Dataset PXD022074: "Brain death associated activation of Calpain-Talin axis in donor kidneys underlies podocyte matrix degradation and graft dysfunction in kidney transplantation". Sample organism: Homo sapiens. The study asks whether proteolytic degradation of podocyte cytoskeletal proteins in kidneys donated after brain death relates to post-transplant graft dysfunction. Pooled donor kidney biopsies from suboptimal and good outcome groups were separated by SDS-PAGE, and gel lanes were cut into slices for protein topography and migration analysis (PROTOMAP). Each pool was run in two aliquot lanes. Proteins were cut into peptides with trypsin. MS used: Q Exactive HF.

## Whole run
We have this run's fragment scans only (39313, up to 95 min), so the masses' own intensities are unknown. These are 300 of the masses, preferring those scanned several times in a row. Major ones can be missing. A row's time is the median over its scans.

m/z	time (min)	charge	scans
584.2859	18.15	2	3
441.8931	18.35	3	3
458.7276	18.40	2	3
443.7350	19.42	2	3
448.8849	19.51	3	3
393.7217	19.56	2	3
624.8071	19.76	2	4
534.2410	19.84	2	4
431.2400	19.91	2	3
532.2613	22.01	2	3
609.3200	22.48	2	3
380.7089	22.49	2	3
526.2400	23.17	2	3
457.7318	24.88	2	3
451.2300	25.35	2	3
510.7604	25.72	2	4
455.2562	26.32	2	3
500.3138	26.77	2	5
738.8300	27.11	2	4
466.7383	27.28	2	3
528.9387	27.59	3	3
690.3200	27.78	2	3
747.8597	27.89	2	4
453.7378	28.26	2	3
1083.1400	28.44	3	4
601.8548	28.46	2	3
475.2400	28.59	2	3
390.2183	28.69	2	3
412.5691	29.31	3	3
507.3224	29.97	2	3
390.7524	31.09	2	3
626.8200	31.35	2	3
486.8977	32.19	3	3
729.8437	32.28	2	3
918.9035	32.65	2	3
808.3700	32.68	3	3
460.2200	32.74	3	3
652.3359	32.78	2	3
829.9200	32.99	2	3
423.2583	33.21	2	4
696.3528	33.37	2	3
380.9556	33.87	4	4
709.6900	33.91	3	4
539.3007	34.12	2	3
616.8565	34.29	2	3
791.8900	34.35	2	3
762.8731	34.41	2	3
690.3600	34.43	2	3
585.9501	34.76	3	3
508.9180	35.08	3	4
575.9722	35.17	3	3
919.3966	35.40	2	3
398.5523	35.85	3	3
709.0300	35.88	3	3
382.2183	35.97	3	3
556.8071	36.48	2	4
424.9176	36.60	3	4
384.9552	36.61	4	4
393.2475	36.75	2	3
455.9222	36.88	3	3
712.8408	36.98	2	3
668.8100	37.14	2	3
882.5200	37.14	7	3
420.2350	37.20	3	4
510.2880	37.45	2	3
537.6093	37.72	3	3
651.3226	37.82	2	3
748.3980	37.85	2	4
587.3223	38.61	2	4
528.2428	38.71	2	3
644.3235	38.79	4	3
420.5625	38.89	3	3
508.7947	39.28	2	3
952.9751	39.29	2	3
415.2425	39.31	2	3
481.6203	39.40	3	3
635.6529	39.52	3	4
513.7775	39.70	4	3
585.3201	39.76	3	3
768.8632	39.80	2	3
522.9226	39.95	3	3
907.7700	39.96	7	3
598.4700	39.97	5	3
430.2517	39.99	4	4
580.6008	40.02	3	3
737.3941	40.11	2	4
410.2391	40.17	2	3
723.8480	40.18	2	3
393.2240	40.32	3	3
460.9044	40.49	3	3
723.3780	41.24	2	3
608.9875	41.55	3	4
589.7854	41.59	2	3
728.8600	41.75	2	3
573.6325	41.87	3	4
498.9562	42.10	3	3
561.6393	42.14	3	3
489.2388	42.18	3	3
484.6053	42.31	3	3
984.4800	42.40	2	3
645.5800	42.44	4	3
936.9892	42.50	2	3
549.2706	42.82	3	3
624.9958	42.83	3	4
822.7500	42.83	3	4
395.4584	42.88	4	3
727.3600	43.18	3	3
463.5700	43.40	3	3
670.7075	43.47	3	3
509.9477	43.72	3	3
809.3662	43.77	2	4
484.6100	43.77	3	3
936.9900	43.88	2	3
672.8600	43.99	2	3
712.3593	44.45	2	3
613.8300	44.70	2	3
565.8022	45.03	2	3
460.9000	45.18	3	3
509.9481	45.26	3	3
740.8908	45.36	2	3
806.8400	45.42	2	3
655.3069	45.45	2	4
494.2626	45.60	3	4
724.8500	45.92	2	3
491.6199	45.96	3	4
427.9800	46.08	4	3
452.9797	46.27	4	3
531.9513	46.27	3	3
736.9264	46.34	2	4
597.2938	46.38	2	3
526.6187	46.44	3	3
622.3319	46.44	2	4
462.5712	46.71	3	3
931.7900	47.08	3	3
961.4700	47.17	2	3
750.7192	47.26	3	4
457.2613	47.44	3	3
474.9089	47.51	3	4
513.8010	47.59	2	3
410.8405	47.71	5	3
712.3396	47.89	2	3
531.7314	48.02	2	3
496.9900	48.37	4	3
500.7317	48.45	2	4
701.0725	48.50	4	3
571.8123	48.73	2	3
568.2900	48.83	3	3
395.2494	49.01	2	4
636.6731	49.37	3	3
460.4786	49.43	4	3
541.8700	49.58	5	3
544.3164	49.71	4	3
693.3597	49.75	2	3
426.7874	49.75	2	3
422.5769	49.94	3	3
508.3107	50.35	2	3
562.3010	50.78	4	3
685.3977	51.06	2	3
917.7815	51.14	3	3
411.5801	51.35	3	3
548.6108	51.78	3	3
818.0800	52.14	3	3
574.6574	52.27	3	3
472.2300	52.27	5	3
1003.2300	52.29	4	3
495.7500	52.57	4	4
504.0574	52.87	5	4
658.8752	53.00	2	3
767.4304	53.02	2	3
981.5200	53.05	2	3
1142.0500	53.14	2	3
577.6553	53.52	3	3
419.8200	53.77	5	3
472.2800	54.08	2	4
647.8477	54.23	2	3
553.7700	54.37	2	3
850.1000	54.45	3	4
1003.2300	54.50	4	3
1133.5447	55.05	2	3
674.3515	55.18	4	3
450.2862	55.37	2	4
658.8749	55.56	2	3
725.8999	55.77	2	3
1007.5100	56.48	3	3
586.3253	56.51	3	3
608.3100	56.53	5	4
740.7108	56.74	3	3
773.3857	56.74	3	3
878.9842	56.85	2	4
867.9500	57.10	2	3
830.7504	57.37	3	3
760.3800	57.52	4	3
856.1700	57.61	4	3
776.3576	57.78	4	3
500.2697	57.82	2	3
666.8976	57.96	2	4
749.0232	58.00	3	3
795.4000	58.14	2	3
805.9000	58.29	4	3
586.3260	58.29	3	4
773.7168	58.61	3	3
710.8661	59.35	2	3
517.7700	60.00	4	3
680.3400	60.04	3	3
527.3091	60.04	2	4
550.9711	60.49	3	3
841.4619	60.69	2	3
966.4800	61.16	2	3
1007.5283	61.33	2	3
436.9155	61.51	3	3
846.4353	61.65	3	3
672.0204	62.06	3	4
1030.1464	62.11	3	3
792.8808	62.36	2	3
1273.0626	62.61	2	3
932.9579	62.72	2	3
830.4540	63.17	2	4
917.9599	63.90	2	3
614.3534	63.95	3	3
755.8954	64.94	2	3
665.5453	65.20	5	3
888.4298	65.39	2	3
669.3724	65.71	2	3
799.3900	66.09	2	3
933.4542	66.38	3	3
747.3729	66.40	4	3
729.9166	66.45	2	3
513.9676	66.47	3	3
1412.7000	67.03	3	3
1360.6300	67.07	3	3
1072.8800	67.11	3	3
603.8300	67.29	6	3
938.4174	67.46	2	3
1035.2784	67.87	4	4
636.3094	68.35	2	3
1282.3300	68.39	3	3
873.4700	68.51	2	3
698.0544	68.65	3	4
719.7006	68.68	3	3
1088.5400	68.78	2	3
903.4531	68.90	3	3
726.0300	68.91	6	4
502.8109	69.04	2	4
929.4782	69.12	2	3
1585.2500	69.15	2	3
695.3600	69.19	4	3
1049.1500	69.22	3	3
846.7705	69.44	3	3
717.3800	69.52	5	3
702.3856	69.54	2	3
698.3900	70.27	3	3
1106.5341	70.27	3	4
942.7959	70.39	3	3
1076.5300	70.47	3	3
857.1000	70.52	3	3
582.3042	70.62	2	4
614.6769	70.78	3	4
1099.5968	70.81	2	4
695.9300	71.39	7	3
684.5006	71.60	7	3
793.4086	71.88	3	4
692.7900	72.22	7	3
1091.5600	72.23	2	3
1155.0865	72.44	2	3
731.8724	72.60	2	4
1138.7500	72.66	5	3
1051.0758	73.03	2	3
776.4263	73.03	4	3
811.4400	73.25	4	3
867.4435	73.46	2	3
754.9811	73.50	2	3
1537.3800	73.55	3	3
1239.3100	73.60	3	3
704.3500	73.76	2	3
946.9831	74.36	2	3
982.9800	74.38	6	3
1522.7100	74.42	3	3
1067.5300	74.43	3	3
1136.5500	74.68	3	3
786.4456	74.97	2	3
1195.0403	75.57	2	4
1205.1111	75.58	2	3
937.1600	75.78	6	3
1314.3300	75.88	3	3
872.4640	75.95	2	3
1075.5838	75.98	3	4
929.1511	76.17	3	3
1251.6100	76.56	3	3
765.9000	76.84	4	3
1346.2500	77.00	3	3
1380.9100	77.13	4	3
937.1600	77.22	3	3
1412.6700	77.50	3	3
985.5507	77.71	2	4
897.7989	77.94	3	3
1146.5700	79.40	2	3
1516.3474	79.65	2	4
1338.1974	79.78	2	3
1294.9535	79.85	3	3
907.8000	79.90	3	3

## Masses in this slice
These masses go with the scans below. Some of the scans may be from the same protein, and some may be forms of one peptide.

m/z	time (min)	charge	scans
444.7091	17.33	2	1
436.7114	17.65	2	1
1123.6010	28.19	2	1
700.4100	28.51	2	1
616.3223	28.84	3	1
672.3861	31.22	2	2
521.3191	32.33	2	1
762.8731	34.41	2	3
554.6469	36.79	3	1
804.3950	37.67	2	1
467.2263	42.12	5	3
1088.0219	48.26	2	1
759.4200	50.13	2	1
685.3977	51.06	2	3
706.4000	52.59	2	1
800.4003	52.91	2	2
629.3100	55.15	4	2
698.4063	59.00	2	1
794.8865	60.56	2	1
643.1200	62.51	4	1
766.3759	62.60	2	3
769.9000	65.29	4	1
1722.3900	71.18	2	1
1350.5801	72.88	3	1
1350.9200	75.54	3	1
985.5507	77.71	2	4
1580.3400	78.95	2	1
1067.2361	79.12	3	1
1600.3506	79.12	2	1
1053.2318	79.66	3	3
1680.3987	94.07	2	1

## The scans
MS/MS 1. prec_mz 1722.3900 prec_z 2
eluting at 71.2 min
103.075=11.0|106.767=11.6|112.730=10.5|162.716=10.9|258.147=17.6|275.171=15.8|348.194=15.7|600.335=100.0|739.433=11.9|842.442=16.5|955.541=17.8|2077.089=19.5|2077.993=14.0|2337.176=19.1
Leading candidate: YIAIASTTVETTDPEKEVEPALELLEPIDQK picked at isotope +1
Assignment confidence: 60%
Lower-ranked matches: none of these, probability 40%
Source protein: Rab GDP dissociation inhibitor alpha (GDI1, P31150), if the peptide is right
Annotated peaks: 275.17 (y2); 600.34 (y5); 955.54 (y8); 2077.09 (y18); 348.19 (b3); 2077.99 (b19); 258.15 (y2-NH3)

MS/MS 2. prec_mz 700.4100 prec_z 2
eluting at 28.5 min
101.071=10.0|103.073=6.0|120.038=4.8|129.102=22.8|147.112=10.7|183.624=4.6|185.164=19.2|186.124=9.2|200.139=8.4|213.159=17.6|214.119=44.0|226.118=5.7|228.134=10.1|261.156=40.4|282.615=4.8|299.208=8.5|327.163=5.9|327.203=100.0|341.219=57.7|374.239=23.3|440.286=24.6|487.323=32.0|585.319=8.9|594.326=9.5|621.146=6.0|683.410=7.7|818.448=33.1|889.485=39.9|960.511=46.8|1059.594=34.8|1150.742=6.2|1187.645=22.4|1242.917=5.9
Leading candidate: VIQVAAGSSNLK(cam)R
Assignment confidence: 35%
Lower-ranked matches: none of these, probability 65%
Source protein: Aldehyde dehydrogenase, mitochondrial (ALDH2, P05091), if the peptide is right
Annotated peaks: 818.45 (y7); 889.49 (y8); 960.51 (y9); 1059.59 (y10); 1187.65 (y11); 594.33 (y11²⁺); 213.16 (b2); 341.22 (b3); 440.29 (b4); 585.32 (y11-H2O²⁺); 185.16 (a2); 200.14 (QV-CO internal); 228.13 (QV internal); 299.21 (LK(cam) internal); 101.07 (immonium Q)

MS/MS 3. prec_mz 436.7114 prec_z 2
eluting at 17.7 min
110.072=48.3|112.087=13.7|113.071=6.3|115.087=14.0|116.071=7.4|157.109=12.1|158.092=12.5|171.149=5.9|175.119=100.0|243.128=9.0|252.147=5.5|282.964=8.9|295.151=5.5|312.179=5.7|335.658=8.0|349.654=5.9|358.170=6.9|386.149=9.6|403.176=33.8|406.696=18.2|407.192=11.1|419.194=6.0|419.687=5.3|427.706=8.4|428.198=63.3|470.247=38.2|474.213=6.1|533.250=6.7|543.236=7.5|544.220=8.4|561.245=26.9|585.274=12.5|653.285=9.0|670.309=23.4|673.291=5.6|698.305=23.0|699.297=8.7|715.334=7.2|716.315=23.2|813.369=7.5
Leading candidate: RMDASHR
Assignment confidence: 99%
Lower-ranked matches: none in contention
Source protein: Aldehyde dehydrogenase, mitochondrial (ALDH2, P05091)
Annotated peaks: 175.12 (y1); 312.18 (y2); 470.25 (y4); 585.27 (y5); 716.32 (y6); 403.18 (b3); 474.21 (b4); 561.25 (b5); 698.31 (b6); 349.65 (b6²⁺); 157.11 (y1-H2O); 158.09 (y1-NH3); 295.15 (y2-NH3); 386.15 (b3-NH3); 543.24 (b5-H2O); 544.22 (b5-NH3); 533.25 (a5); 670.31 (a6); 427.71 (precursor-H2O²⁺); 428.20 (precursor-NH3²⁺); 110.07 (immonium H); 112.09 (immonium R-NH3)

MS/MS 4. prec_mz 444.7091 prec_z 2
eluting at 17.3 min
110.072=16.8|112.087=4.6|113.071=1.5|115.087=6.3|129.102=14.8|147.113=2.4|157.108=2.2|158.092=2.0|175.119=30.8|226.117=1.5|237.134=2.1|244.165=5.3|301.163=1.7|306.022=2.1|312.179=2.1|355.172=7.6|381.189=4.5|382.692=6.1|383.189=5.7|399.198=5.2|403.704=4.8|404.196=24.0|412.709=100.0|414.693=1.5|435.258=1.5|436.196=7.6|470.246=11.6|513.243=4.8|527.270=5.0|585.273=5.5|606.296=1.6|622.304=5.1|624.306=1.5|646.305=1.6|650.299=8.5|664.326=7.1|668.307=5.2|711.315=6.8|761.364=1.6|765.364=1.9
Relative to scan 3, this peptide measures about 16.00 Da heavier. Shared peaks include that scan's y1, y2, y4 and y5.
Leading candidate: RM(ox)DASHR
Assignment confidence: 98%
Lower-ranked matches: none in contention
Source protein: Aldehyde dehydrogenase, mitochondrial (ALDH2, P05091)
Annotated peaks: 175.12 (y1); 312.18 (y2); 470.25 (y4); 585.27 (y5); 157.11 (y1-H2O); 158.09 (y1-NH3); 668.31 (y6-CH4SO); 355.17 (b3-CH4SO); 513.24 (b5-CH4SO); 650.30 (b6-CH4SO); 412.71 (precursor-CH4SO²⁺); 436.20 (precursor-NH3²⁺); 110.07 (immonium H); 112.09 (immonium R-NH3)

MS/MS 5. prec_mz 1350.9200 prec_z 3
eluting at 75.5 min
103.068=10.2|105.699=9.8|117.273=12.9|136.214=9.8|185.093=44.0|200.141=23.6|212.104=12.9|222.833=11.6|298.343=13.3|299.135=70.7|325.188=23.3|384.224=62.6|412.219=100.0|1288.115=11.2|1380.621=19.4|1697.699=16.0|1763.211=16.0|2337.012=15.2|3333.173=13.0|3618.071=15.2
Leading candidate: SPNIIMSDADM(ox)DWAVEQAHFALFFNQGQC(cam)C(cam)C(cam)AGSR picked at isotope +1
Assignment confidence: 45%
Lower-ranked matches: SPNIIMSDADMDW(ox)AVEQAHFALFFNQGQC(cam)C(cam)C(cam)AGSR picked at isotope +1, probability 10%; none of these, probability 45%
Source protein: Aldehyde dehydrogenase, mitochondrial (ALDH2, P05091), if the peptide is right
Annotated peaks, assuming the first: 1697.70 (y29²⁺); 1763.21 (y30²⁺); 185.09 (b2); 299.14 (b3); 412.22 (b4); 384.22 (a4); 212.10 (PN internal); 325.19 (PNI internal)

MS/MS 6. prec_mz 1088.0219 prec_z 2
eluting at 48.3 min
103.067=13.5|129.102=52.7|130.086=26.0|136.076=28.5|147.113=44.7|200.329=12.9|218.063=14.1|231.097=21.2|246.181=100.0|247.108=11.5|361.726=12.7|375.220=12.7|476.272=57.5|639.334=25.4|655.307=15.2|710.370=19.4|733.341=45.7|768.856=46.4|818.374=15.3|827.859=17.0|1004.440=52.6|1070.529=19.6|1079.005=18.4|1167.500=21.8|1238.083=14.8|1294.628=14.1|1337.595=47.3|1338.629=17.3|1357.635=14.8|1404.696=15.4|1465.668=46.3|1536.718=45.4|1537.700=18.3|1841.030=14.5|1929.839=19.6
Leading candidate: MSGSGRELGEYGLQAYTEVK
Assignment confidence: 99%
Lower-ranked matches: none in contention
Source protein: Aldehyde dehydrogenase, mitochondrial (ALDH2, P05091)
Annotated peaks: 147.11 (y1); 246.18 (y2); 375.22 (y3); 476.27 (y4); 639.33 (y5); 710.37 (y6); 818.37 (b8); 1004.44 (b10); 1167.50 (b11); 1337.60 (b13); 1465.67 (b14); 733.34 (b14²⁺); 1536.72 (b15); 768.86 (b15²⁺); 1929.84 (b18); 129.10 (y1-H2O); 130.09 (y1-NH3); 1079.01 (precursor-H2O²⁺); 231.10 (TE internal); 136.08 (immonium Y)

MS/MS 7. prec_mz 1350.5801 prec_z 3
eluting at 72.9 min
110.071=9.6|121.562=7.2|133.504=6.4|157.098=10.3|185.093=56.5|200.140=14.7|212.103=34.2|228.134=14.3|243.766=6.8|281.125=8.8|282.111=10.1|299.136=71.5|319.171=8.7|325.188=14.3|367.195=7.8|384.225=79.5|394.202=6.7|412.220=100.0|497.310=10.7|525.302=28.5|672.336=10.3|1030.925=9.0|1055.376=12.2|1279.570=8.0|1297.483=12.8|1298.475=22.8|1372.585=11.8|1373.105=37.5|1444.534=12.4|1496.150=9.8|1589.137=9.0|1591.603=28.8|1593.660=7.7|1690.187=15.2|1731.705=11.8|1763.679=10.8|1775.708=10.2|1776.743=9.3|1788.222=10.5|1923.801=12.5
Leading candidate: SPNIIM(ox)SDADMDWAVEQAHFALFFNQGQC(cam)C(cam)C(cam)AGSR
Assignment confidence: 80%
Lower-ranked matches: SPNIIMSDADM(ox)DWAVEQAHFALFFNQGQC(cam)C(cam)C(cam)AGSR, probability 10%
Source protein: Aldehyde dehydrogenase, mitochondrial (ALDH2, P05091)
Annotated peaks, assuming the first: 319.17 (y3); 1055.38 (y9); 1297.48 (y11); 1444.53 (y12); 1591.60 (y13); 1775.71 (y15); 1279.57 (y22²⁺); 1372.59 (y23²⁺); 185.09 (b2); 299.14 (b3); 412.22 (b4); 525.30 (b5); 672.34 (b6); 281.13 (b3-H2O); 282.11 (b3-NH3); 394.20 (b4-H2O); 157.10 (a2); 384.23 (a4); 497.31 (a5); 200.14 (NI-CO internal); 212.10 (PN internal); 228.13 (NI internal); 325.19 (PNI internal); 110.07 (immonium H)

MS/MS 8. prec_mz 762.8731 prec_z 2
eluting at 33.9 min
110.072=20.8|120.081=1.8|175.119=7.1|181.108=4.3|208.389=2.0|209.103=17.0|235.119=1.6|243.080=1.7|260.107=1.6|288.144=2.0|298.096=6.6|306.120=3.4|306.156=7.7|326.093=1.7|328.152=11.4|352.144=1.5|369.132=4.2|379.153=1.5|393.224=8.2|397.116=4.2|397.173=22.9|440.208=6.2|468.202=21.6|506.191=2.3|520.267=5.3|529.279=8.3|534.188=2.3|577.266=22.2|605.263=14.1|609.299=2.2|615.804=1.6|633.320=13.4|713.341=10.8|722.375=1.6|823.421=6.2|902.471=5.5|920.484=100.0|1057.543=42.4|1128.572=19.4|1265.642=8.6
Leading candidate: VC(cam)HAHPTLSEAFR
Assignment confidence: 99%
Lower-ranked matches: none in contention
Source protein: Dihydrolipoyl dehydrogenase, mitochondrial (DLD, P09622)
Annotated peaks: 175.12 (y1); 393.22 (y3); 609.30 (y5); 722.38 (y6); 823.42 (y7); 920.48 (y8); 1057.54 (y9); 529.28 (y9²⁺); 1128.57 (y10); 1265.64 (y11); 633.32 (y11²⁺); 713.34 (y12²⁺); 260.11 (b2); 397.17 (b3); 468.20 (b4); 605.26 (b5); 902.47 (y8-H2O); 520.27 (y9-H2O²⁺); 379.15 (b3-H2O); 440.21 (a4); 577.27 (a5); 181.11 (HA-CO internal); 209.10 (HA internal); 235.12 (HP internal); 298.10 (C(cam)H internal); 306.16 (AHP internal); 369.13 (C(cam)HA internal); 506.19 (C(cam)HAH internal); 110.07 (immonium H); 120.08 (immonium F)

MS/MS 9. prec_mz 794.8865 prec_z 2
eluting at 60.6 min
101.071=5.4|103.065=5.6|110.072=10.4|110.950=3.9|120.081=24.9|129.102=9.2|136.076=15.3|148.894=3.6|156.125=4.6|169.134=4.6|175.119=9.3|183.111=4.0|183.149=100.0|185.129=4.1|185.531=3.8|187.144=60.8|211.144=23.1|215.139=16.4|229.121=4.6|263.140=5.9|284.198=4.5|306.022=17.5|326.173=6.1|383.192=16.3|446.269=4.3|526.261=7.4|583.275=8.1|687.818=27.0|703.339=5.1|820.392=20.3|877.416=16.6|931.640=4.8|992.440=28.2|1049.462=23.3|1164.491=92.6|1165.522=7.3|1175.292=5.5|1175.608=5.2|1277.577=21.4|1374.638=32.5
Leading candidate: TIPIDGD(cam)FFSYTR
Assignment confidence: 65%
Lower-ranked matches: none of these, probability 35%
Source protein: Aldehyde dehydrogenase, mitochondrial (ALDH2, P05091), if the peptide is right
Annotated peaks: 175.12 (y1); 526.26 (y4); 820.39 (y6); 992.44 (y7); 1049.46 (y8); 1164.49 (y9); 1277.58 (y10); 1374.64 (y11); 687.82 (y11²⁺); 215.14 (b2); 187.14 (a2); 284.20 (a3); 183.15 (IP-CO internal); 211.14 (IP internal); 383.19 (PIDG internal); 120.08 (immonium F); 136.08 (immonium Y)

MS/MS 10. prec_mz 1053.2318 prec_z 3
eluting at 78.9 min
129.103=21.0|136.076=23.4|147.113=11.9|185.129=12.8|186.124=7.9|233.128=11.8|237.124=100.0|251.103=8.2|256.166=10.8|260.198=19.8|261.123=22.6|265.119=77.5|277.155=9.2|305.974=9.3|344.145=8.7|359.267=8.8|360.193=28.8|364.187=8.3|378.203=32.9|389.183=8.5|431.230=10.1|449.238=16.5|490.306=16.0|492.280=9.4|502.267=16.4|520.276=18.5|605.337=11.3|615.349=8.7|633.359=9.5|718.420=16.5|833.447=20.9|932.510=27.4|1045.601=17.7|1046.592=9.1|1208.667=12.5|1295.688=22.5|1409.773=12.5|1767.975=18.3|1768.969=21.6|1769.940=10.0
Leading candidate: TYLAALETLDNGKPYVISYLVDLDMVLK
Assignment confidence: 99%
Lower-ranked matches: none in contention
Source protein: Aldehyde dehydrogenase, mitochondrial (ALDH2, P05091)
Annotated peaks: 147.11 (y1); 260.20 (y2); 359.27 (y3); 490.31 (y4); 605.34 (y5); 718.42 (y6); 833.45 (y7); 932.51 (y8); 1045.60 (y9); 1208.67 (y10); 1295.69 (y11); 1767.98 (y15); 265.12 (b2); 378.20 (b3); 449.24 (b4); 520.28 (b5); 633.36 (b6); 129.10 (y1-H2O); 360.19 (b3-H2O); 431.23 (b4-H2O); 502.27 (b5-H2O); 615.35 (b6-H2O); 237.12 (a2); 492.28 (a5); 185.13 (LA internal); 186.12 (GK internal); 233.13 (PY-CO internal); 251.10 (SY internal); 256.17 (LAA internal); 261.12 (PY internal); 277.16 (YL internal); 344.15 (DLD internal); 364.19 (ISY internal); 136.08 (immonium Y); 1768.97 (y15 iso1)

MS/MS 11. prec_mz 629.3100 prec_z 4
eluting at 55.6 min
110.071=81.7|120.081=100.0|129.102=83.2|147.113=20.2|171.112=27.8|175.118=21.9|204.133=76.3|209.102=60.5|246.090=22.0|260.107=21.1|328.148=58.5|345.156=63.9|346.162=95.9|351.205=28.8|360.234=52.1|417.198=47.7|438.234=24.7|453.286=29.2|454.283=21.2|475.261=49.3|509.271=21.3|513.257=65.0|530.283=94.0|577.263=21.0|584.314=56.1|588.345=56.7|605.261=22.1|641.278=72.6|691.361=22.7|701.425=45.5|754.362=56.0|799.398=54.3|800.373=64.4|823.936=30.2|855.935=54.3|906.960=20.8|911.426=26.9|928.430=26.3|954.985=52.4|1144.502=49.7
Leading candidate: VC(cam)HAHPTLSEAFREANLAASFGK picked at isotope +1
Assignment confidence: 15%
Lower-ranked matches: VC(cam)HAHPTLSEAFREAN(deam)LAASFGK, probability 10%; none of these, probability 75%
Source protein: Dihydrolipoyl dehydrogenase, mitochondrial (DLD, P09622), if the peptide is right
Annotated peaks, assuming the first: 147.11 (y1); 204.13 (y2); 351.21 (y3); 438.23 (y4); 509.27 (y5); 691.36 (y13²⁺); 799.40 (y15²⁺); 855.94 (y16²⁺); 954.99 (y18²⁺); 260.11 (b2); 605.26 (b5); 129.10 (y1-H2O); 577.26 (a5); 346.16 (HAH internal); 110.07 (immonium H); 120.08 (immonium F)

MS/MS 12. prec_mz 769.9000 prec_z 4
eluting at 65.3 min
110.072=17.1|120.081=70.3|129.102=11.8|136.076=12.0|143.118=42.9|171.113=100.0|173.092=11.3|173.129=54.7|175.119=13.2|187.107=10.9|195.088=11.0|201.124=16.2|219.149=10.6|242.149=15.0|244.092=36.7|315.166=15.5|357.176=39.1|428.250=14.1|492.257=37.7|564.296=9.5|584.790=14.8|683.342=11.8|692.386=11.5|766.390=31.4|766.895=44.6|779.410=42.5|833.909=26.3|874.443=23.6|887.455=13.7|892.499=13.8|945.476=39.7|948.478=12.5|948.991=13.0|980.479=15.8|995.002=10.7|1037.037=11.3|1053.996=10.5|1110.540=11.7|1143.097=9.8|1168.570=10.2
Leading candidate: LGADVTAVEFLGHVGGVGIDM(ox)EISKNFQR picked at isotope +1
Assignment confidence: 90%
Lower-ranked matches: none in contention
Source protein: Dihydrolipoyl dehydrogenase, mitochondrial (DLD, P09622)
Annotated peaks: 175.12 (y1); 564.30 (y4); 692.39 (y5); 779.41 (y6); 892.50 (y7); 1168.57 (y9); 584.79 (y9²⁺); 833.91 (y15²⁺); 980.48 (y18²⁺); 1037.04 (y19²⁺); 945.48 (y26³⁺); 171.11 (b2); 242.15 (b3); 357.18 (b4); 874.44 (y16-H2O²⁺); 143.12 (a2); 173.09 (TA internal); 173.13 (VT-CO internal); 195.09 (GH internal); 201.12 (VT internal); 244.09 (GAD internal); 110.07 (immonium H); 120.08 (immonium F)

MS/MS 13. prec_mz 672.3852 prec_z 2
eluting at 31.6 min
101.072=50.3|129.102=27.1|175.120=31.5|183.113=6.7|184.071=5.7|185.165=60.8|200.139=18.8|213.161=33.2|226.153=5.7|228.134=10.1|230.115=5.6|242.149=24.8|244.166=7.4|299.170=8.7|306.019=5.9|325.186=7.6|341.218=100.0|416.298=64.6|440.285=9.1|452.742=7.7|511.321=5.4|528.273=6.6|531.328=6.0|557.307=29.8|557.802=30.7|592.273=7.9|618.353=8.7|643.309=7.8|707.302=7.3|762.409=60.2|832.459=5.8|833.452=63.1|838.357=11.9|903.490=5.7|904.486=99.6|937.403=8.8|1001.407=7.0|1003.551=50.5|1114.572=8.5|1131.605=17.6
Leading candidate: VIQVAAGSSN(deam)LKR
Assignment confidence: 99%
Lower-ranked matches: none in contention
Source protein: Aldehyde dehydrogenase, mitochondrial (ALDH2, P05091)
Annotated peaks: 175.12 (y1); 416.30 (y3); 531.33 (y4); 618.35 (y5); 762.41 (y7); 833.45 (y8); 904.49 (y9); 452.74 (y9²⁺); 1003.55 (y10); 1131.61 (y11); 213.16 (b2); 341.22 (b3); 440.29 (b4); 511.32 (b5); 1114.57 (y11-NH3); 557.31 (y11-H2O²⁺); 557.80 (y11-NH3²⁺); 185.17 (a2); 200.14 (QV-CO internal); 228.13 (QV internal); 242.15 (IQ internal); 299.17 (QVA internal); 101.07 (immonium Q)

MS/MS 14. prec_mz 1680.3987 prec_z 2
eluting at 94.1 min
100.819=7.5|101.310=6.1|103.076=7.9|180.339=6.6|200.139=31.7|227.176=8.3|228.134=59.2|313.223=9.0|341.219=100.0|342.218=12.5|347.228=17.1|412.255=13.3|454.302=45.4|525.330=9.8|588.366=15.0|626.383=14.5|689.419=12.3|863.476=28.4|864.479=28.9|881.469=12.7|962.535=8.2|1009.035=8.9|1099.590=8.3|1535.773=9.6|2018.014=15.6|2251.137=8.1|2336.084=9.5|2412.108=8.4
Leading candidate: NILIATGSEVTPFPGITIDEDTIVSSTGALSLK
Assignment confidence: 90%
Lower-ranked matches: none in contention
Source protein: Dihydrolipoyl dehydrogenase, mitochondrial (DLD, P09622)
Annotated peaks: 347.23 (y3); 588.37 (y6); 689.42 (y7); 863.48 (y9); 962.54 (y10); 1535.77 (y15); 1009.04 (y20²⁺); 228.13 (b2); 341.22 (b3); 454.30 (b4); 525.33 (b5); 626.38 (b6); 1099.59 (b11); 881.47 (b9-H2O); 200.14 (a2); 313.22 (a3); 227.18 (IL internal); 864.48 (y9 iso1)

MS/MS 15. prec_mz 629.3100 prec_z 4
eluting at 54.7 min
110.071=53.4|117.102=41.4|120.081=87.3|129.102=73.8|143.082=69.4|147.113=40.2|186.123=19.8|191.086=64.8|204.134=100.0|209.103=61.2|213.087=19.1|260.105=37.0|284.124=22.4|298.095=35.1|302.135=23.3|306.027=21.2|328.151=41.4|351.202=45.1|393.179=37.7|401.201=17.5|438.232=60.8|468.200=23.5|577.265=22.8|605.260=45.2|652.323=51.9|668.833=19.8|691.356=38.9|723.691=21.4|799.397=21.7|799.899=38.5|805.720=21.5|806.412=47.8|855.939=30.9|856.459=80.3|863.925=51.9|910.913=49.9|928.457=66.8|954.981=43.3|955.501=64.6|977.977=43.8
Leading candidate: VC(cam)HAHPTLSEAFREANLAASFGK picked at isotope +1
Assignment confidence: 85%
Lower-ranked matches: none of these, probability 15%
Source protein: Dihydrolipoyl dehydrogenase, mitochondrial (DLD, P09622)
Annotated peaks: 147.11 (y1); 204.13 (y2); 351.20 (y3); 438.23 (y4); 691.36 (y13²⁺); 799.40 (y15²⁺); 855.94 (y16²⁺); 954.98 (y18²⁺); 260.11 (b2); 468.20 (b4); 605.26 (b5); 910.91 (b16²⁺); 129.10 (y1-H2O); 186.12 (y2-H2O); 393.18 (b7-H2O²⁺); 577.27 (a5); 143.08 (AA internal); 209.10 (HA internal); 298.10 (C(cam)H internal); 401.20 (LSEA internal); 110.07 (immonium H); 120.08 (immonium F); 799.90 (y15²⁺ iso1)

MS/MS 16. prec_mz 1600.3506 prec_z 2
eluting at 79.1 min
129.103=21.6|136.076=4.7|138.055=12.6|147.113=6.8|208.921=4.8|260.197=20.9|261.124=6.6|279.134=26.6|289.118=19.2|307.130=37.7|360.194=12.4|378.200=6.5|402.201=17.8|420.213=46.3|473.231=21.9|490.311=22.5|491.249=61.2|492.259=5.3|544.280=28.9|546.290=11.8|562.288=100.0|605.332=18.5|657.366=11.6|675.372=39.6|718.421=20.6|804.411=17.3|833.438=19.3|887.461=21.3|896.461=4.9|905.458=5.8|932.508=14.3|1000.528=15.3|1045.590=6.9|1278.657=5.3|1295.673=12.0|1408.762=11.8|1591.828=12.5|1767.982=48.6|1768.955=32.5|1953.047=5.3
Relative to scan 10, the neutral mass is about 42.01 Da heavier. Shared peaks include that scan's y4, y5, y6, y7, y8, y9, y11 and y15. Shifted by that mass: scan 10's b2 to 307.13, b3 to 420.21, b4 to 491.25, b5 to 562.29, b6 to 675.37.
Leading candidate: (ac)-TYLAALETLDNGKPYVISYLVDLDMVLK
Assignment confidence: 90%
Lower-ranked matches: none in contention
Source protein: Aldehyde dehydrogenase, mitochondrial (ALDH2, P05091)
Annotated peaks: 147.11 (y1); 260.20 (y2); 490.31 (y4); 605.33 (y5); 718.42 (y6); 833.44 (y7); 932.51 (y8); 1045.59 (y9); 1295.67 (y11); 1408.76 (y12); 1767.98 (y15); 1953.05 (y17); 307.13 (b2); 420.21 (b3); 491.25 (b4); 562.29 (b5); 675.37 (b6); 804.41 (b7); 905.46 (b8); 896.46 (b16²⁺); 129.10 (y1-H2O); 1278.66 (y11-NH3); 289.12 (b2-H2O); 402.20 (b3-H2O); 473.23 (b4-H2O); 544.28 (b5-H2O); 657.37 (b6-H2O); 887.46 (b8-H2O); 1000.53 (b9-H2O); 279.13 (a2); 1591.83 (precursor-NH3²⁺); 261.12 (PY internal); 360.19 (PYV internal); 136.08 (immonium Y)

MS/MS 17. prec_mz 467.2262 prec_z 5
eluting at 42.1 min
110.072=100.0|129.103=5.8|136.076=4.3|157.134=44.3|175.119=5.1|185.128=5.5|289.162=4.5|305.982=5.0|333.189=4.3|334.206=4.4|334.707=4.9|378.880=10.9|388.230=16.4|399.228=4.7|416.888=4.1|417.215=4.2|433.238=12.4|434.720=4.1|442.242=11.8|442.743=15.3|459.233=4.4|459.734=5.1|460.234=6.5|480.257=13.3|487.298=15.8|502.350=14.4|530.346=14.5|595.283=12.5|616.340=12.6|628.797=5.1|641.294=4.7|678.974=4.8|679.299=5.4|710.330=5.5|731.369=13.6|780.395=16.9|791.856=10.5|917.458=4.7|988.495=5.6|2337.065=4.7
Leading candidate: ALLNNSHYYHMAHGKDFASR
Assignment confidence: 99%
Lower-ranked matches: none in contention
Source protein: Dihydrolipoyl dehydrogenase, mitochondrial (DLD, P09622)
Annotated peaks: 175.12 (y1); 333.19 (y3); 480.26 (y4); 595.28 (y5); 780.40 (y7); 917.46 (y8); 459.23 (y8²⁺); 988.50 (y9); 628.80 (y11²⁺); 710.33 (y12²⁺); 791.86 (y13²⁺); 678.97 (y17³⁺); 185.13 (b2); 157.13 (a2); 110.07 (immonium H); 136.08 (immonium Y); 459.73 (y8²⁺ iso1)

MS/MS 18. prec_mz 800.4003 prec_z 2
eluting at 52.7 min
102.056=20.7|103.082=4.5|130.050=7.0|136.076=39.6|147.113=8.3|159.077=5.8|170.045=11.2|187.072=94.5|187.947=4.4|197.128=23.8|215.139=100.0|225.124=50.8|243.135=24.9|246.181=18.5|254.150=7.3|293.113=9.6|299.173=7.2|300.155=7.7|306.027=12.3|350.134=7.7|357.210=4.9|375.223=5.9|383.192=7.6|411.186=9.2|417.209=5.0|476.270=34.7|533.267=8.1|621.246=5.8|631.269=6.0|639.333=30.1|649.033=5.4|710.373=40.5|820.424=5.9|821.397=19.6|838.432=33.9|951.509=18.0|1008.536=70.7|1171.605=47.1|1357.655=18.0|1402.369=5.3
Relative to scan 6, the neutral mass is about 575.24 Da lighter. The peaks in common include scan 6's y1, y2, y3, y4, y5 and y6. Moved by the same mass: that scan's b8 to 243.14 (b2 here).
Leading candidate: ELGEYGLQAYTEVK
Assignment confidence: 99%
Lower-ranked matches: none in contention
Source protein: Aldehyde dehydrogenase, mitochondrial (ALDH2, P05091)
Annotated peaks: 147.11 (y1); 246.18 (y2); 375.22 (y3); 476.27 (y4); 639.33 (y5); 710.37 (y6); 838.43 (y7); 951.51 (y8); 1008.54 (y9); 1171.61 (y10); 1357.66 (y12); 243.14 (b2); 300.16 (b3); 357.21 (y3-H2O); 820.42 (y7-H2O); 821.40 (y7-NH3); 225.12 (b2-H2O); 411.19 (b4-H2O); 631.27 (b6-H2O); 102.06 (a1); 215.14 (a2); 159.08 (GE-CO internal); 187.07 (GE internal); 293.11 (EY internal); 299.17 (GLQ internal); 350.13 (GEY internal); 136.08 (immonium Y)

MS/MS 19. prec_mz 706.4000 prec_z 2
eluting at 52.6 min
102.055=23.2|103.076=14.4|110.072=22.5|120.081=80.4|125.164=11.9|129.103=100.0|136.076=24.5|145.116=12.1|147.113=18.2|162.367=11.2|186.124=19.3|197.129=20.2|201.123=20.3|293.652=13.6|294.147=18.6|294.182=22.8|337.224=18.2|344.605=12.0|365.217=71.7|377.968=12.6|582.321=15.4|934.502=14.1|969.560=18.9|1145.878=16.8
Leading candidate: (+26)-LGPALATGNVVVM(ox)K
Assignment confidence: 40%
Lower-ranked matches: none of these, probability 60%
Source protein: Aldehyde dehydrogenase, mitochondrial (ALDH2, P05091), if the peptide is right
Annotated peaks: 147.11 (y1); 294.15 (y2); 934.50 (y9); 197.13 (b2); 294.18 (b3); 365.22 (b4); 129.10 (y1-H2O); 337.22 (a4)

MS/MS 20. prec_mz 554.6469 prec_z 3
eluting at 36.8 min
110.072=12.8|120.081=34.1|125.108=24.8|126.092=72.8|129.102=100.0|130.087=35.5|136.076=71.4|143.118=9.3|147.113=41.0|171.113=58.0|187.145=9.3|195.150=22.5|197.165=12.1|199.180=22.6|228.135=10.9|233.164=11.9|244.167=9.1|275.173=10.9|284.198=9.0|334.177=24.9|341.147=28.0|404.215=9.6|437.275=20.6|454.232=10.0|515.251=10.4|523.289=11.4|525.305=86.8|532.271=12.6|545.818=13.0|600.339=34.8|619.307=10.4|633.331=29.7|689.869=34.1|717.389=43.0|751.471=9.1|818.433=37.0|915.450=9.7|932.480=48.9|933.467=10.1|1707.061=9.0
Leading candidate: (ac)-KILGYINTGKQEGAK
Assignment confidence: 90%
Lower-ranked matches: none in contention
Source protein: Aldehyde dehydrogenase, mitochondrial (ALDH2, P05091)
Annotated peaks: 147.11 (y1); 275.17 (y3); 404.22 (y4); 532.27 (y5); 717.39 (y7); 818.43 (y8); 932.48 (y9); 523.29 (y10²⁺); 633.33 (y12²⁺); 689.87 (y13²⁺); 171.11 (b1); 284.20 (b2); 129.10 (y1-H2O); 130.09 (y1-NH3); 515.25 (y5-NH3); 915.45 (y9-NH3); 437.28 (b4-NH3); 600.34 (b5-NH3); 143.12 (a1); 228.14 (IN internal); 334.18 (LGY internal); 136.08 (immonium Y)

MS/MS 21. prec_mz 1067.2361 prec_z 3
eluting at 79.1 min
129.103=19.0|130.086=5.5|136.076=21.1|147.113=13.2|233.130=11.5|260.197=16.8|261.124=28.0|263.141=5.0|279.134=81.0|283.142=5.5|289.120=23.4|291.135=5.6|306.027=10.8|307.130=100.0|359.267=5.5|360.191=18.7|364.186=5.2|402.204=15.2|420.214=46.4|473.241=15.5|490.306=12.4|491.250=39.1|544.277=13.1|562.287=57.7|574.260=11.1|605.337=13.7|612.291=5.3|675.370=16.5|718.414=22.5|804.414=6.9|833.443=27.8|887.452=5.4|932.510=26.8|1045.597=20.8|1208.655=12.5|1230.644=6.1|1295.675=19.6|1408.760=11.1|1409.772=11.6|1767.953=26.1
Same neutral mass as scan 16, at another charge and at about the same time. The peaks in common include scan 16's y4, y5, y6, y7, y8, y9, y12 and y15.
Leading candidate: (ac)-TYLAALETLDNGKPYVISYLVDLDMVLK
Assignment confidence: 90%
Lower-ranked matches: none in contention
Source protein: Aldehyde dehydrogenase, mitochondrial (ALDH2, P05091)
Annotated peaks: 147.11 (y1); 260.20 (y2); 359.27 (y3); 490.31 (y4); 605.34 (y5); 718.41 (y6); 833.44 (y7); 932.51 (y8); 1045.60 (y9); 1208.66 (y10); 1408.76 (y12); 1767.95 (y15); 307.13 (b2); 420.21 (b3); 491.25 (b4); 562.29 (b5); 675.37 (b6); 804.41 (b7); 129.10 (y1-H2O); 130.09 (y1-NH3); 289.12 (b2-H2O); 402.20 (b3-H2O); 473.24 (b4-H2O); 544.28 (b5-H2O); 887.45 (b8-H2O); 279.13 (a2); 233.13 (PY-CO internal); 261.12 (PY internal); 263.14 (YV internal); 360.19 (PYV internal); 364.19 (ISY internal); 136.08 (immonium Y); 1409.77 (y12 iso1)

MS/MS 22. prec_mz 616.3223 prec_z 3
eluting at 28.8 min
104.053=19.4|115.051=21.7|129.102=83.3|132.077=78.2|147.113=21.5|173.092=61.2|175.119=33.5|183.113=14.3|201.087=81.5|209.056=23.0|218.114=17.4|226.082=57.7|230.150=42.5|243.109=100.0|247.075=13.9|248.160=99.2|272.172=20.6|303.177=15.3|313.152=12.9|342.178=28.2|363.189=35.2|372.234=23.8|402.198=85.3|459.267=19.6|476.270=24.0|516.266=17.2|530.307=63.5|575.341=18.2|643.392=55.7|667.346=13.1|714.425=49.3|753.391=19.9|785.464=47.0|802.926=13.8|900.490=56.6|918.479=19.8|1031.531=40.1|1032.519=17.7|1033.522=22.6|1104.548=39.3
Leading candidate: NQVTATKADGGTQVIDTK
Assignment confidence: 99%
Lower-ranked matches: none in contention
Source protein: Dihydrolipoyl dehydrogenase, mitochondrial (DLD, P09622)
Annotated peaks: 147.11 (y1); 248.16 (y2); 363.19 (y3); 476.27 (y4); 575.34 (y5); 918.48 (y9); 1033.52 (y10); 1104.55 (y11); 667.35 (y13²⁺); 753.39 (y15²⁺); 802.93 (y16²⁺); 243.11 (b2); 342.18 (b3); 129.10 (y1-H2O); 230.15 (y2-H2O); 173.09 (y3-H2O²⁺); 900.49 (y9-H2O); 226.08 (b2-NH3); 115.05 (GG internal)

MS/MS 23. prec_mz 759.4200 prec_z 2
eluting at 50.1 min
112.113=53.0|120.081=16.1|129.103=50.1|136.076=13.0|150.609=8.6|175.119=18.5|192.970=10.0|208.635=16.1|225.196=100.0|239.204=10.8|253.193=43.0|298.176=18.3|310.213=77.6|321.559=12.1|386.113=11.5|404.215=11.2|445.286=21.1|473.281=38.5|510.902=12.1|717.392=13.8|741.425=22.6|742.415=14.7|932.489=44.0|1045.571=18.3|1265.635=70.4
Leading candidate: (+26)-ILGYINTGKQEGAK
Assignment confidence: 40%
Lower-ranked matches: none of these, probability 60%
Source protein: Aldehyde dehydrogenase, mitochondrial (ALDH2, P05091), if the peptide is right
Annotated peaks: 404.22 (y4); 717.39 (y7); 932.49 (y9); 1045.57 (y10); 1265.64 (y12); 253.19 (b2); 310.21 (b3); 473.28 (b4); 129.10 (y1-H2O); 112.11 (a1); 225.20 (a2); 445.29 (a4); 136.08 (immonium Y)

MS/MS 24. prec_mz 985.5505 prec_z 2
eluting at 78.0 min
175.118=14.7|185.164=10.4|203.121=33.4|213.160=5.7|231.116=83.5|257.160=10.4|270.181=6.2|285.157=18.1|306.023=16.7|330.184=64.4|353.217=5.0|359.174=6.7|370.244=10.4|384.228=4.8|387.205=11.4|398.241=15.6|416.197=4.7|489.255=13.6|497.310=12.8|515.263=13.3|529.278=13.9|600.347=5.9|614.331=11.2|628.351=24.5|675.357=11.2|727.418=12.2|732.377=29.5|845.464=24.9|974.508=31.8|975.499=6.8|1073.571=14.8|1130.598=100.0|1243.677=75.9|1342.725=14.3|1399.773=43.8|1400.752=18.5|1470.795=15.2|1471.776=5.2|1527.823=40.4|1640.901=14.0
Leading candidate: MVVIGAGVIGVELGSVWQR
Assignment confidence: 99%
Lower-ranked matches: none in contention
Source protein: Dihydrolipoyl dehydrogenase, mitochondrial (DLD, P09622)
Annotated peaks: 175.12 (y1); 489.26 (y3); 675.36 (y5); 732.38 (y6); 845.46 (y7); 974.51 (y8); 1073.57 (y9); 1130.60 (y10); 1243.68 (y11); 1399.77 (y13); 1470.80 (y14); 1527.82 (y15); 1640.90 (y16); 231.12 (b2); 330.18 (b3); 628.35 (b7); 727.42 (b8); 203.12 (a2); 185.16 (VI-CO internal); 213.16 (VI internal); 270.18 (VIG internal); 285.16 (GAGV internal)

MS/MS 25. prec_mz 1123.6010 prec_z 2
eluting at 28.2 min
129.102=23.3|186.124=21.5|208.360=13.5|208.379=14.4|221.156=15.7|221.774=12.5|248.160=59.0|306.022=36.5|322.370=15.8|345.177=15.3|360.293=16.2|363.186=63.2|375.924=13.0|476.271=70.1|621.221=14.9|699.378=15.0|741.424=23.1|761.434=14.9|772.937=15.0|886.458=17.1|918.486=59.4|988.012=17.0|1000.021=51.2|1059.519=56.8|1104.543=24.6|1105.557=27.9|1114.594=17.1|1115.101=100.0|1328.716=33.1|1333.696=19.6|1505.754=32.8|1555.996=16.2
Compared with scan 22, this peptide measures about 399.24 Da heavier. Shared peaks include that scan's y2, y3, y4, y9 and y11. Moved by the same mass: that scan's b3 to 741.42 (b7 here).
Leading candidate: ITGKNQVTATKADGGTQVIDTK
Assignment confidence: 90%
Lower-ranked matches: none in contention
Source protein: Dihydrolipoyl dehydrogenase, mitochondrial (DLD, P09622)
Annotated peaks: 248.16 (y2); 363.19 (y3); 476.27 (y4); 918.49 (y9); 1104.54 (y11); 1333.70 (y13); 1505.75 (y15); 988.01 (y19²⁺); 741.42 (b7); 1328.72 (b13); 1000.02 (b20²⁺); 129.10 (y1-H2O); 345.18 (y3-H2O); 1114.59 (precursor-H2O²⁺); 1115.10 (precursor-NH3²⁺); 186.12 (GK internal)

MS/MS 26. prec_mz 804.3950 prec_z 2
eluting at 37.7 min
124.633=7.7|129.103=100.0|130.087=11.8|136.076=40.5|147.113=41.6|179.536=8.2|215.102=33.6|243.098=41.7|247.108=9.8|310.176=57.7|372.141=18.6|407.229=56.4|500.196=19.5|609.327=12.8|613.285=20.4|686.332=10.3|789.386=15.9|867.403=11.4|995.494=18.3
Leading candidate: (+26)-SEEQLKEEGIEYK
Assignment confidence: 85%
Lower-ranked matches: none of these, probability 15%
Source protein: Dihydrolipoyl dehydrogenase, mitochondrial (DLD, P09622)
Annotated peaks: 147.11 (y1); 310.18 (y2); 609.33 (y5); 867.40 (y7); 995.49 (y8); 243.10 (b2); 372.14 (b3); 500.20 (b4); 613.29 (b5); 129.10 (y1-H2O); 130.09 (y1-NH3); 215.10 (a2); 136.08 (immonium Y)

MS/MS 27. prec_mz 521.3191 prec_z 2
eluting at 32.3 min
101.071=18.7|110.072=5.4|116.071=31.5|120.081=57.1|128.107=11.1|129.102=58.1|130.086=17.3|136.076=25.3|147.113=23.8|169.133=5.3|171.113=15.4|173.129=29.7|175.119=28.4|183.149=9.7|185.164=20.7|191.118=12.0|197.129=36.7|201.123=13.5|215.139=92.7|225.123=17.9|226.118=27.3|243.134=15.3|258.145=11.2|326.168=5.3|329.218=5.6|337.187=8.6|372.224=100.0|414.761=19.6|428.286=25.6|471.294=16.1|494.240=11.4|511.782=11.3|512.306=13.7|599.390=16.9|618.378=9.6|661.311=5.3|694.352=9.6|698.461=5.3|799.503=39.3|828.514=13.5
Leading candidate: (ac)-TVTVKVPQK
Assignment confidence: 85%
Lower-ranked matches: none of these, probability 15%
Source protein: Aldehyde dehydrogenase, mitochondrial (ALDH2, P05091)
Annotated peaks: 147.11 (y1); 372.22 (y3); 471.29 (y4); 599.39 (y5); 698.46 (y6); 799.50 (y7); 243.13 (b2); 129.10 (y1-H2O); 130.09 (y1-NH3); 258.15 (y2-NH3); 225.12 (b2-H2O); 326.17 (b3-H2O); 116.07 (a1); 215.14 (a2); 169.13 (VP-CO internal); 173.13 (VT-CO internal); 197.13 (VP internal); 201.12 (VT internal); 226.12 (PQ internal); 329.22 (TVK internal); 428.29 (VTVK internal); 101.07 (immonium Q)

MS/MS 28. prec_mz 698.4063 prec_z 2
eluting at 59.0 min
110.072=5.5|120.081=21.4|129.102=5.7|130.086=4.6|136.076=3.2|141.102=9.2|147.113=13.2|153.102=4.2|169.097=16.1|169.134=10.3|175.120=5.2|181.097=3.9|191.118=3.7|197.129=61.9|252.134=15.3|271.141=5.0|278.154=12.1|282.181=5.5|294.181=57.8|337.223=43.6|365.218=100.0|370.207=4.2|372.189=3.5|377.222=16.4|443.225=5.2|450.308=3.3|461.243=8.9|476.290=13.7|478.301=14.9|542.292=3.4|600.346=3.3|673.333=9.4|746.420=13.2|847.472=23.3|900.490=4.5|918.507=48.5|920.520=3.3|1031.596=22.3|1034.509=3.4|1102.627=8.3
Leading candidate: (+26)-LGPALATGNVVVMK
Assignment confidence: 90%
Lower-ranked matches: none in contention
Source protein: Aldehyde dehydrogenase, mitochondrial (ALDH2, P05091)
Annotated peaks: 147.11 (y1); 278.15 (y2); 377.22 (y3); 476.29 (y4); 746.42 (y7); 847.47 (y8); 918.51 (y9); 1031.60 (y10); 1102.63 (y11); 600.35 (y12²⁺); 197.13 (b2); 294.18 (b3); 365.22 (b4); 478.30 (b5); 920.52 (b10); 129.10 (y1-H2O); 130.09 (y1-NH3); 900.49 (y9-H2O); 169.13 (a2); 337.22 (a4); 450.31 (a5); 141.10 (PA-CO internal); 169.10 (PA internal); 271.14 (GNV internal); 282.18 (PAL internal); 370.21 (GNVV internal); 372.19 (TGNV internal)

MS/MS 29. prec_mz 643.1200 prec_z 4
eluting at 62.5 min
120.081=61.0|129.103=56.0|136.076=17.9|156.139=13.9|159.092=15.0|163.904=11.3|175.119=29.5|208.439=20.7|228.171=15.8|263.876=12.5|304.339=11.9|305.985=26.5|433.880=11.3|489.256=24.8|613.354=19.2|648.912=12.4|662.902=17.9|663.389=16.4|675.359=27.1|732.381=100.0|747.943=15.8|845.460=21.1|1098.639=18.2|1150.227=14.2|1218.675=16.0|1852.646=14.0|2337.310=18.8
Leading candidate: KVPEKM(ox)VVIGAGVIGVELGSVWQR picked at isotope +2
Assignment confidence: 90%
Lower-ranked matches: none in contention
Source protein: Dihydrolipoyl dehydrogenase, mitochondrial (DLD, P09622)
Annotated peaks: 175.12 (y1); 489.26 (y3); 675.36 (y5); 732.38 (y6); 845.46 (y7); 228.17 (b2); 613.35 (b12²⁺); 747.94 (b15²⁺); 159.09 (immonium W)

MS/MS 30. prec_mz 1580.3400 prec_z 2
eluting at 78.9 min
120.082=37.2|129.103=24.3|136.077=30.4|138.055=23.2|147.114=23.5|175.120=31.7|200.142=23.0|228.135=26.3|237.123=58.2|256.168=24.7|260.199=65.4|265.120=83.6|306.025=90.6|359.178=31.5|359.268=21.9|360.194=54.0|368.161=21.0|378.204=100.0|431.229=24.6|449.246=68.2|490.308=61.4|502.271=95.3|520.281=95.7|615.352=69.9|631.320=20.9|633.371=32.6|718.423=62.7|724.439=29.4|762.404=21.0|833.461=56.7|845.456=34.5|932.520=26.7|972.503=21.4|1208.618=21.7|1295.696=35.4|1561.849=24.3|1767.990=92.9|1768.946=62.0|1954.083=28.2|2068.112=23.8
Leading candidate: TYLAALETLDN(deam)GKPYVISYLVDLDMVLK picked at isotope +1
Assignment confidence: 85%
Lower-ranked matches: TYLAALETLDNGKPYVISYLVDLDMVLK picked at isotope +2, probability 5%
Source protein: Aldehyde dehydrogenase, mitochondrial (ALDH2, P05091)
Annotated peaks, assuming the first: 147.11 (y1); 260.20 (y2); 359.27 (y3); 490.31 (y4); 718.42 (y6); 833.46 (y7); 932.52 (y8); 1295.70 (y11); 1767.99 (y15); 2068.11 (y18); 265.12 (b2); 378.20 (b3); 449.25 (b4); 520.28 (b5); 633.37 (b6); 762.40 (b7); 129.10 (y1-H2O); 360.19 (b3-H2O); 431.23 (b4-H2O); 502.27 (b5-H2O); 615.35 (b6-H2O); 845.46 (b8-H2O); 237.12 (a2); 256.17 (LAA internal); 136.08 (immonium Y)

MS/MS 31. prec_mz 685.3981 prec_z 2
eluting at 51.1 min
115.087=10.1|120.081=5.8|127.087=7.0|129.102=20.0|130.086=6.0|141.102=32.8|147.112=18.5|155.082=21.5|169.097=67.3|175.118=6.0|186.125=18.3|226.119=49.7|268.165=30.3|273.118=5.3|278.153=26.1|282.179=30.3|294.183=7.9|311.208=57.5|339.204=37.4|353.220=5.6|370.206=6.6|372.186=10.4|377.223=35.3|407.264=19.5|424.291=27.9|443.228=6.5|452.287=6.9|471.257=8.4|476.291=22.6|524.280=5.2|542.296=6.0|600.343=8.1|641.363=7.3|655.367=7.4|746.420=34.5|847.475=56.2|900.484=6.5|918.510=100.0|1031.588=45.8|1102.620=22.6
Relative to scan 28, this peptide measures about 26.02 Da lighter. Recurring here: scan 28's y3, y4, y7, y8, y9, y10, y11 and y12²⁺. Shifted by that mass: that scan's b3 to 268.17, b4 to 339.20, b5 to 452.29.
Leading candidate: LGPALATGNVVVMK
Assignment confidence: 99%
Lower-ranked matches: none in contention
Source protein: Aldehyde dehydrogenase, mitochondrial (ALDH2, P05091)
Annotated peaks: 147.11 (y1); 278.15 (y2); 377.22 (y3); 476.29 (y4); 746.42 (y7); 847.48 (y8); 918.51 (y9); 1031.59 (y10); 1102.62 (y11); 600.34 (y12²⁺); 268.17 (b3); 339.20 (b4); 452.29 (b5); 129.10 (y1-H2O); 130.09 (y1-NH3); 900.48 (y9-H2O); 311.21 (a4); 424.29 (a5); 127.09 (GP-CO internal); 141.10 (PA-CO internal); 155.08 (GP internal); 169.10 (PA internal); 226.12 (GPA internal); 273.12 (TGN internal); 282.18 (PAL internal); 353.22 (PALA internal); 370.21 (GNVV internal); 372.19 (TGNV internal)

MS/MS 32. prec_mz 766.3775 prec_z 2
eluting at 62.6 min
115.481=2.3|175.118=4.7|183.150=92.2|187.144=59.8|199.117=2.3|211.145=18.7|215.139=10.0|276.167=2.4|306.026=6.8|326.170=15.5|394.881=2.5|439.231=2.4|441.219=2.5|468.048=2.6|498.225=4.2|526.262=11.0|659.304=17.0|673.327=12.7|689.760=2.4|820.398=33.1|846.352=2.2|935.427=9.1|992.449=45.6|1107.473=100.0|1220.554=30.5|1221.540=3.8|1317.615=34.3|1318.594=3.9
Leading candidate: TIPIDGDFFSYTR
Assignment confidence: 99%
Lower-ranked matches: none in contention
Source protein: Aldehyde dehydrogenase, mitochondrial (ALDH2, P05091)
Annotated peaks: 175.12 (y1); 276.17 (y2); 439.23 (y3); 526.26 (y4); 673.33 (y5); 820.40 (y6); 935.43 (y7); 992.45 (y8); 1107.47 (y9); 1220.55 (y10); 1317.62 (y11); 659.30 (y11²⁺); 215.14 (b2); 187.14 (a2); 183.15 (IP-CO internal); 211.15 (IP internal); 326.17 (PID internal)

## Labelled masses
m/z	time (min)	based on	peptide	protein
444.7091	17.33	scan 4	RM(ox)DASHR	ALDH2
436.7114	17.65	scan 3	RMDASHR	ALDH2
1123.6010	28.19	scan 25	ITGKNQVTATKADGGTQVIDTK	DLD
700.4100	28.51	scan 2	VIQVAAGSSNLK(cam)R (only a guess)	ALDH2, if the peptide is right
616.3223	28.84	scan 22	NQVTATKADGGTQVIDTK	DLD
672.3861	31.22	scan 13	VIQVAAGSSN(deam)LKR	ALDH2
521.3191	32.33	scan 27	(ac)-TVTVKVPQK	ALDH2
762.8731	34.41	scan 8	VC(cam)HAHPTLSEAFR	DLD
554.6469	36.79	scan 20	(ac)-KILGYINTGKQEGAK	ALDH2
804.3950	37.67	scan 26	(+26)-SEEQLKEEGIEYK	DLD
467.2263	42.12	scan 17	ALLNNSHYYHMAHGKDFASR	DLD
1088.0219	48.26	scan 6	MSGSGRELGEYGLQAYTEVK	ALDH2
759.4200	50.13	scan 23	(+26)-ILGYINTGKQEGAK (only a guess)	ALDH2, if the peptide is right
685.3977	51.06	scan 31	LGPALATGNVVVMK	ALDH2
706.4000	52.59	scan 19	(+26)-LGPALATGNVVVM(ox)K (only a guess)	ALDH2, if the peptide is right
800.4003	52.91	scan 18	ELGEYGLQAYTEVK	ALDH2
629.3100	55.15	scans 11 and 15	VC(cam)HAHPTLSEAFREANLAASFGK picked at isotope +1	DLD
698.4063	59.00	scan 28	(+26)-LGPALATGNVVVMK	ALDH2
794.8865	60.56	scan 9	TIPIDGD(cam)FFSYTR (uncertain)	ALDH2, if the peptide is right
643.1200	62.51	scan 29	KVPEKM(ox)VVIGAGVIGVELGSVWQR picked at isotope +2	DLD
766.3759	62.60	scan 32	TIPIDGDFFSYTR	ALDH2
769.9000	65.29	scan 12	LGADVTAVEFLGHVGGVGIDM(ox)EISKNFQR picked at isotope +1	DLD
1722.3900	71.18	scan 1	YIAIASTTVETTDPEKEVEPALELLEPIDQK picked at isotope +1 (uncertain)	GDI1, if the peptide is right
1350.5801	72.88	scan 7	SPNIIM(ox)SDADMDWAVEQAHFALFFNQGQC(cam)C(cam)C(cam)AGSR (site uncertain)	ALDH2
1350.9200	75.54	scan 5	SPNIIMSDADM(ox)DWAVEQAHFALFFNQGQC(cam)C(cam)C(cam)AGSR picked at isotope +1 (only a guess)	ALDH2, if the peptide is right
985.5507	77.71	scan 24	MVVIGAGVIGVELGSVWQR	DLD
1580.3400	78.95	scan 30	TYLAALETLDN(deam)GKPYVISYLVDLDMVLK picked at isotope +1	ALDH2
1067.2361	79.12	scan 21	(ac)-TYLAALETLDNGKPYVISYLVDLDMVLK	ALDH2
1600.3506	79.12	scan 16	(ac)-TYLAALETLDNGKPYVISYLVDLDMVLK	ALDH2
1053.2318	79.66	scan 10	TYLAALETLDNGKPYVISYLVDLDMVLK	ALDH2
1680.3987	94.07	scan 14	NILIATGSEVTPFPGITIDEDTIVSSTGALSLK	DLD

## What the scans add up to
- Scans 3, 4, 6, 7, 10, 13, 16, 18, 20, 21, 27, 28, 30, 31 and 32: 10 peptides of Aldehyde dehydrogenase, mitochondrial (ALDH2, P05091). These scans cover residues 95-101, 117-144, 160-172, 196-209, 269-281, 290-324, 369-383 and 487-515 of its 517 residues. Scans 2, 5, 9, 19 and 23 may belong here too.
- Scans 8, 12, 14, 15, 17, 22, 24, 25, 26 and 29: 10 peptides of Dihydrolipoyl dehydrogenase, mitochondrial (DLD, P09622). These scans cover residues 90-109, 156-263, 405-417 and 483-505 of its 509 residues. Scan 11 may belong here too.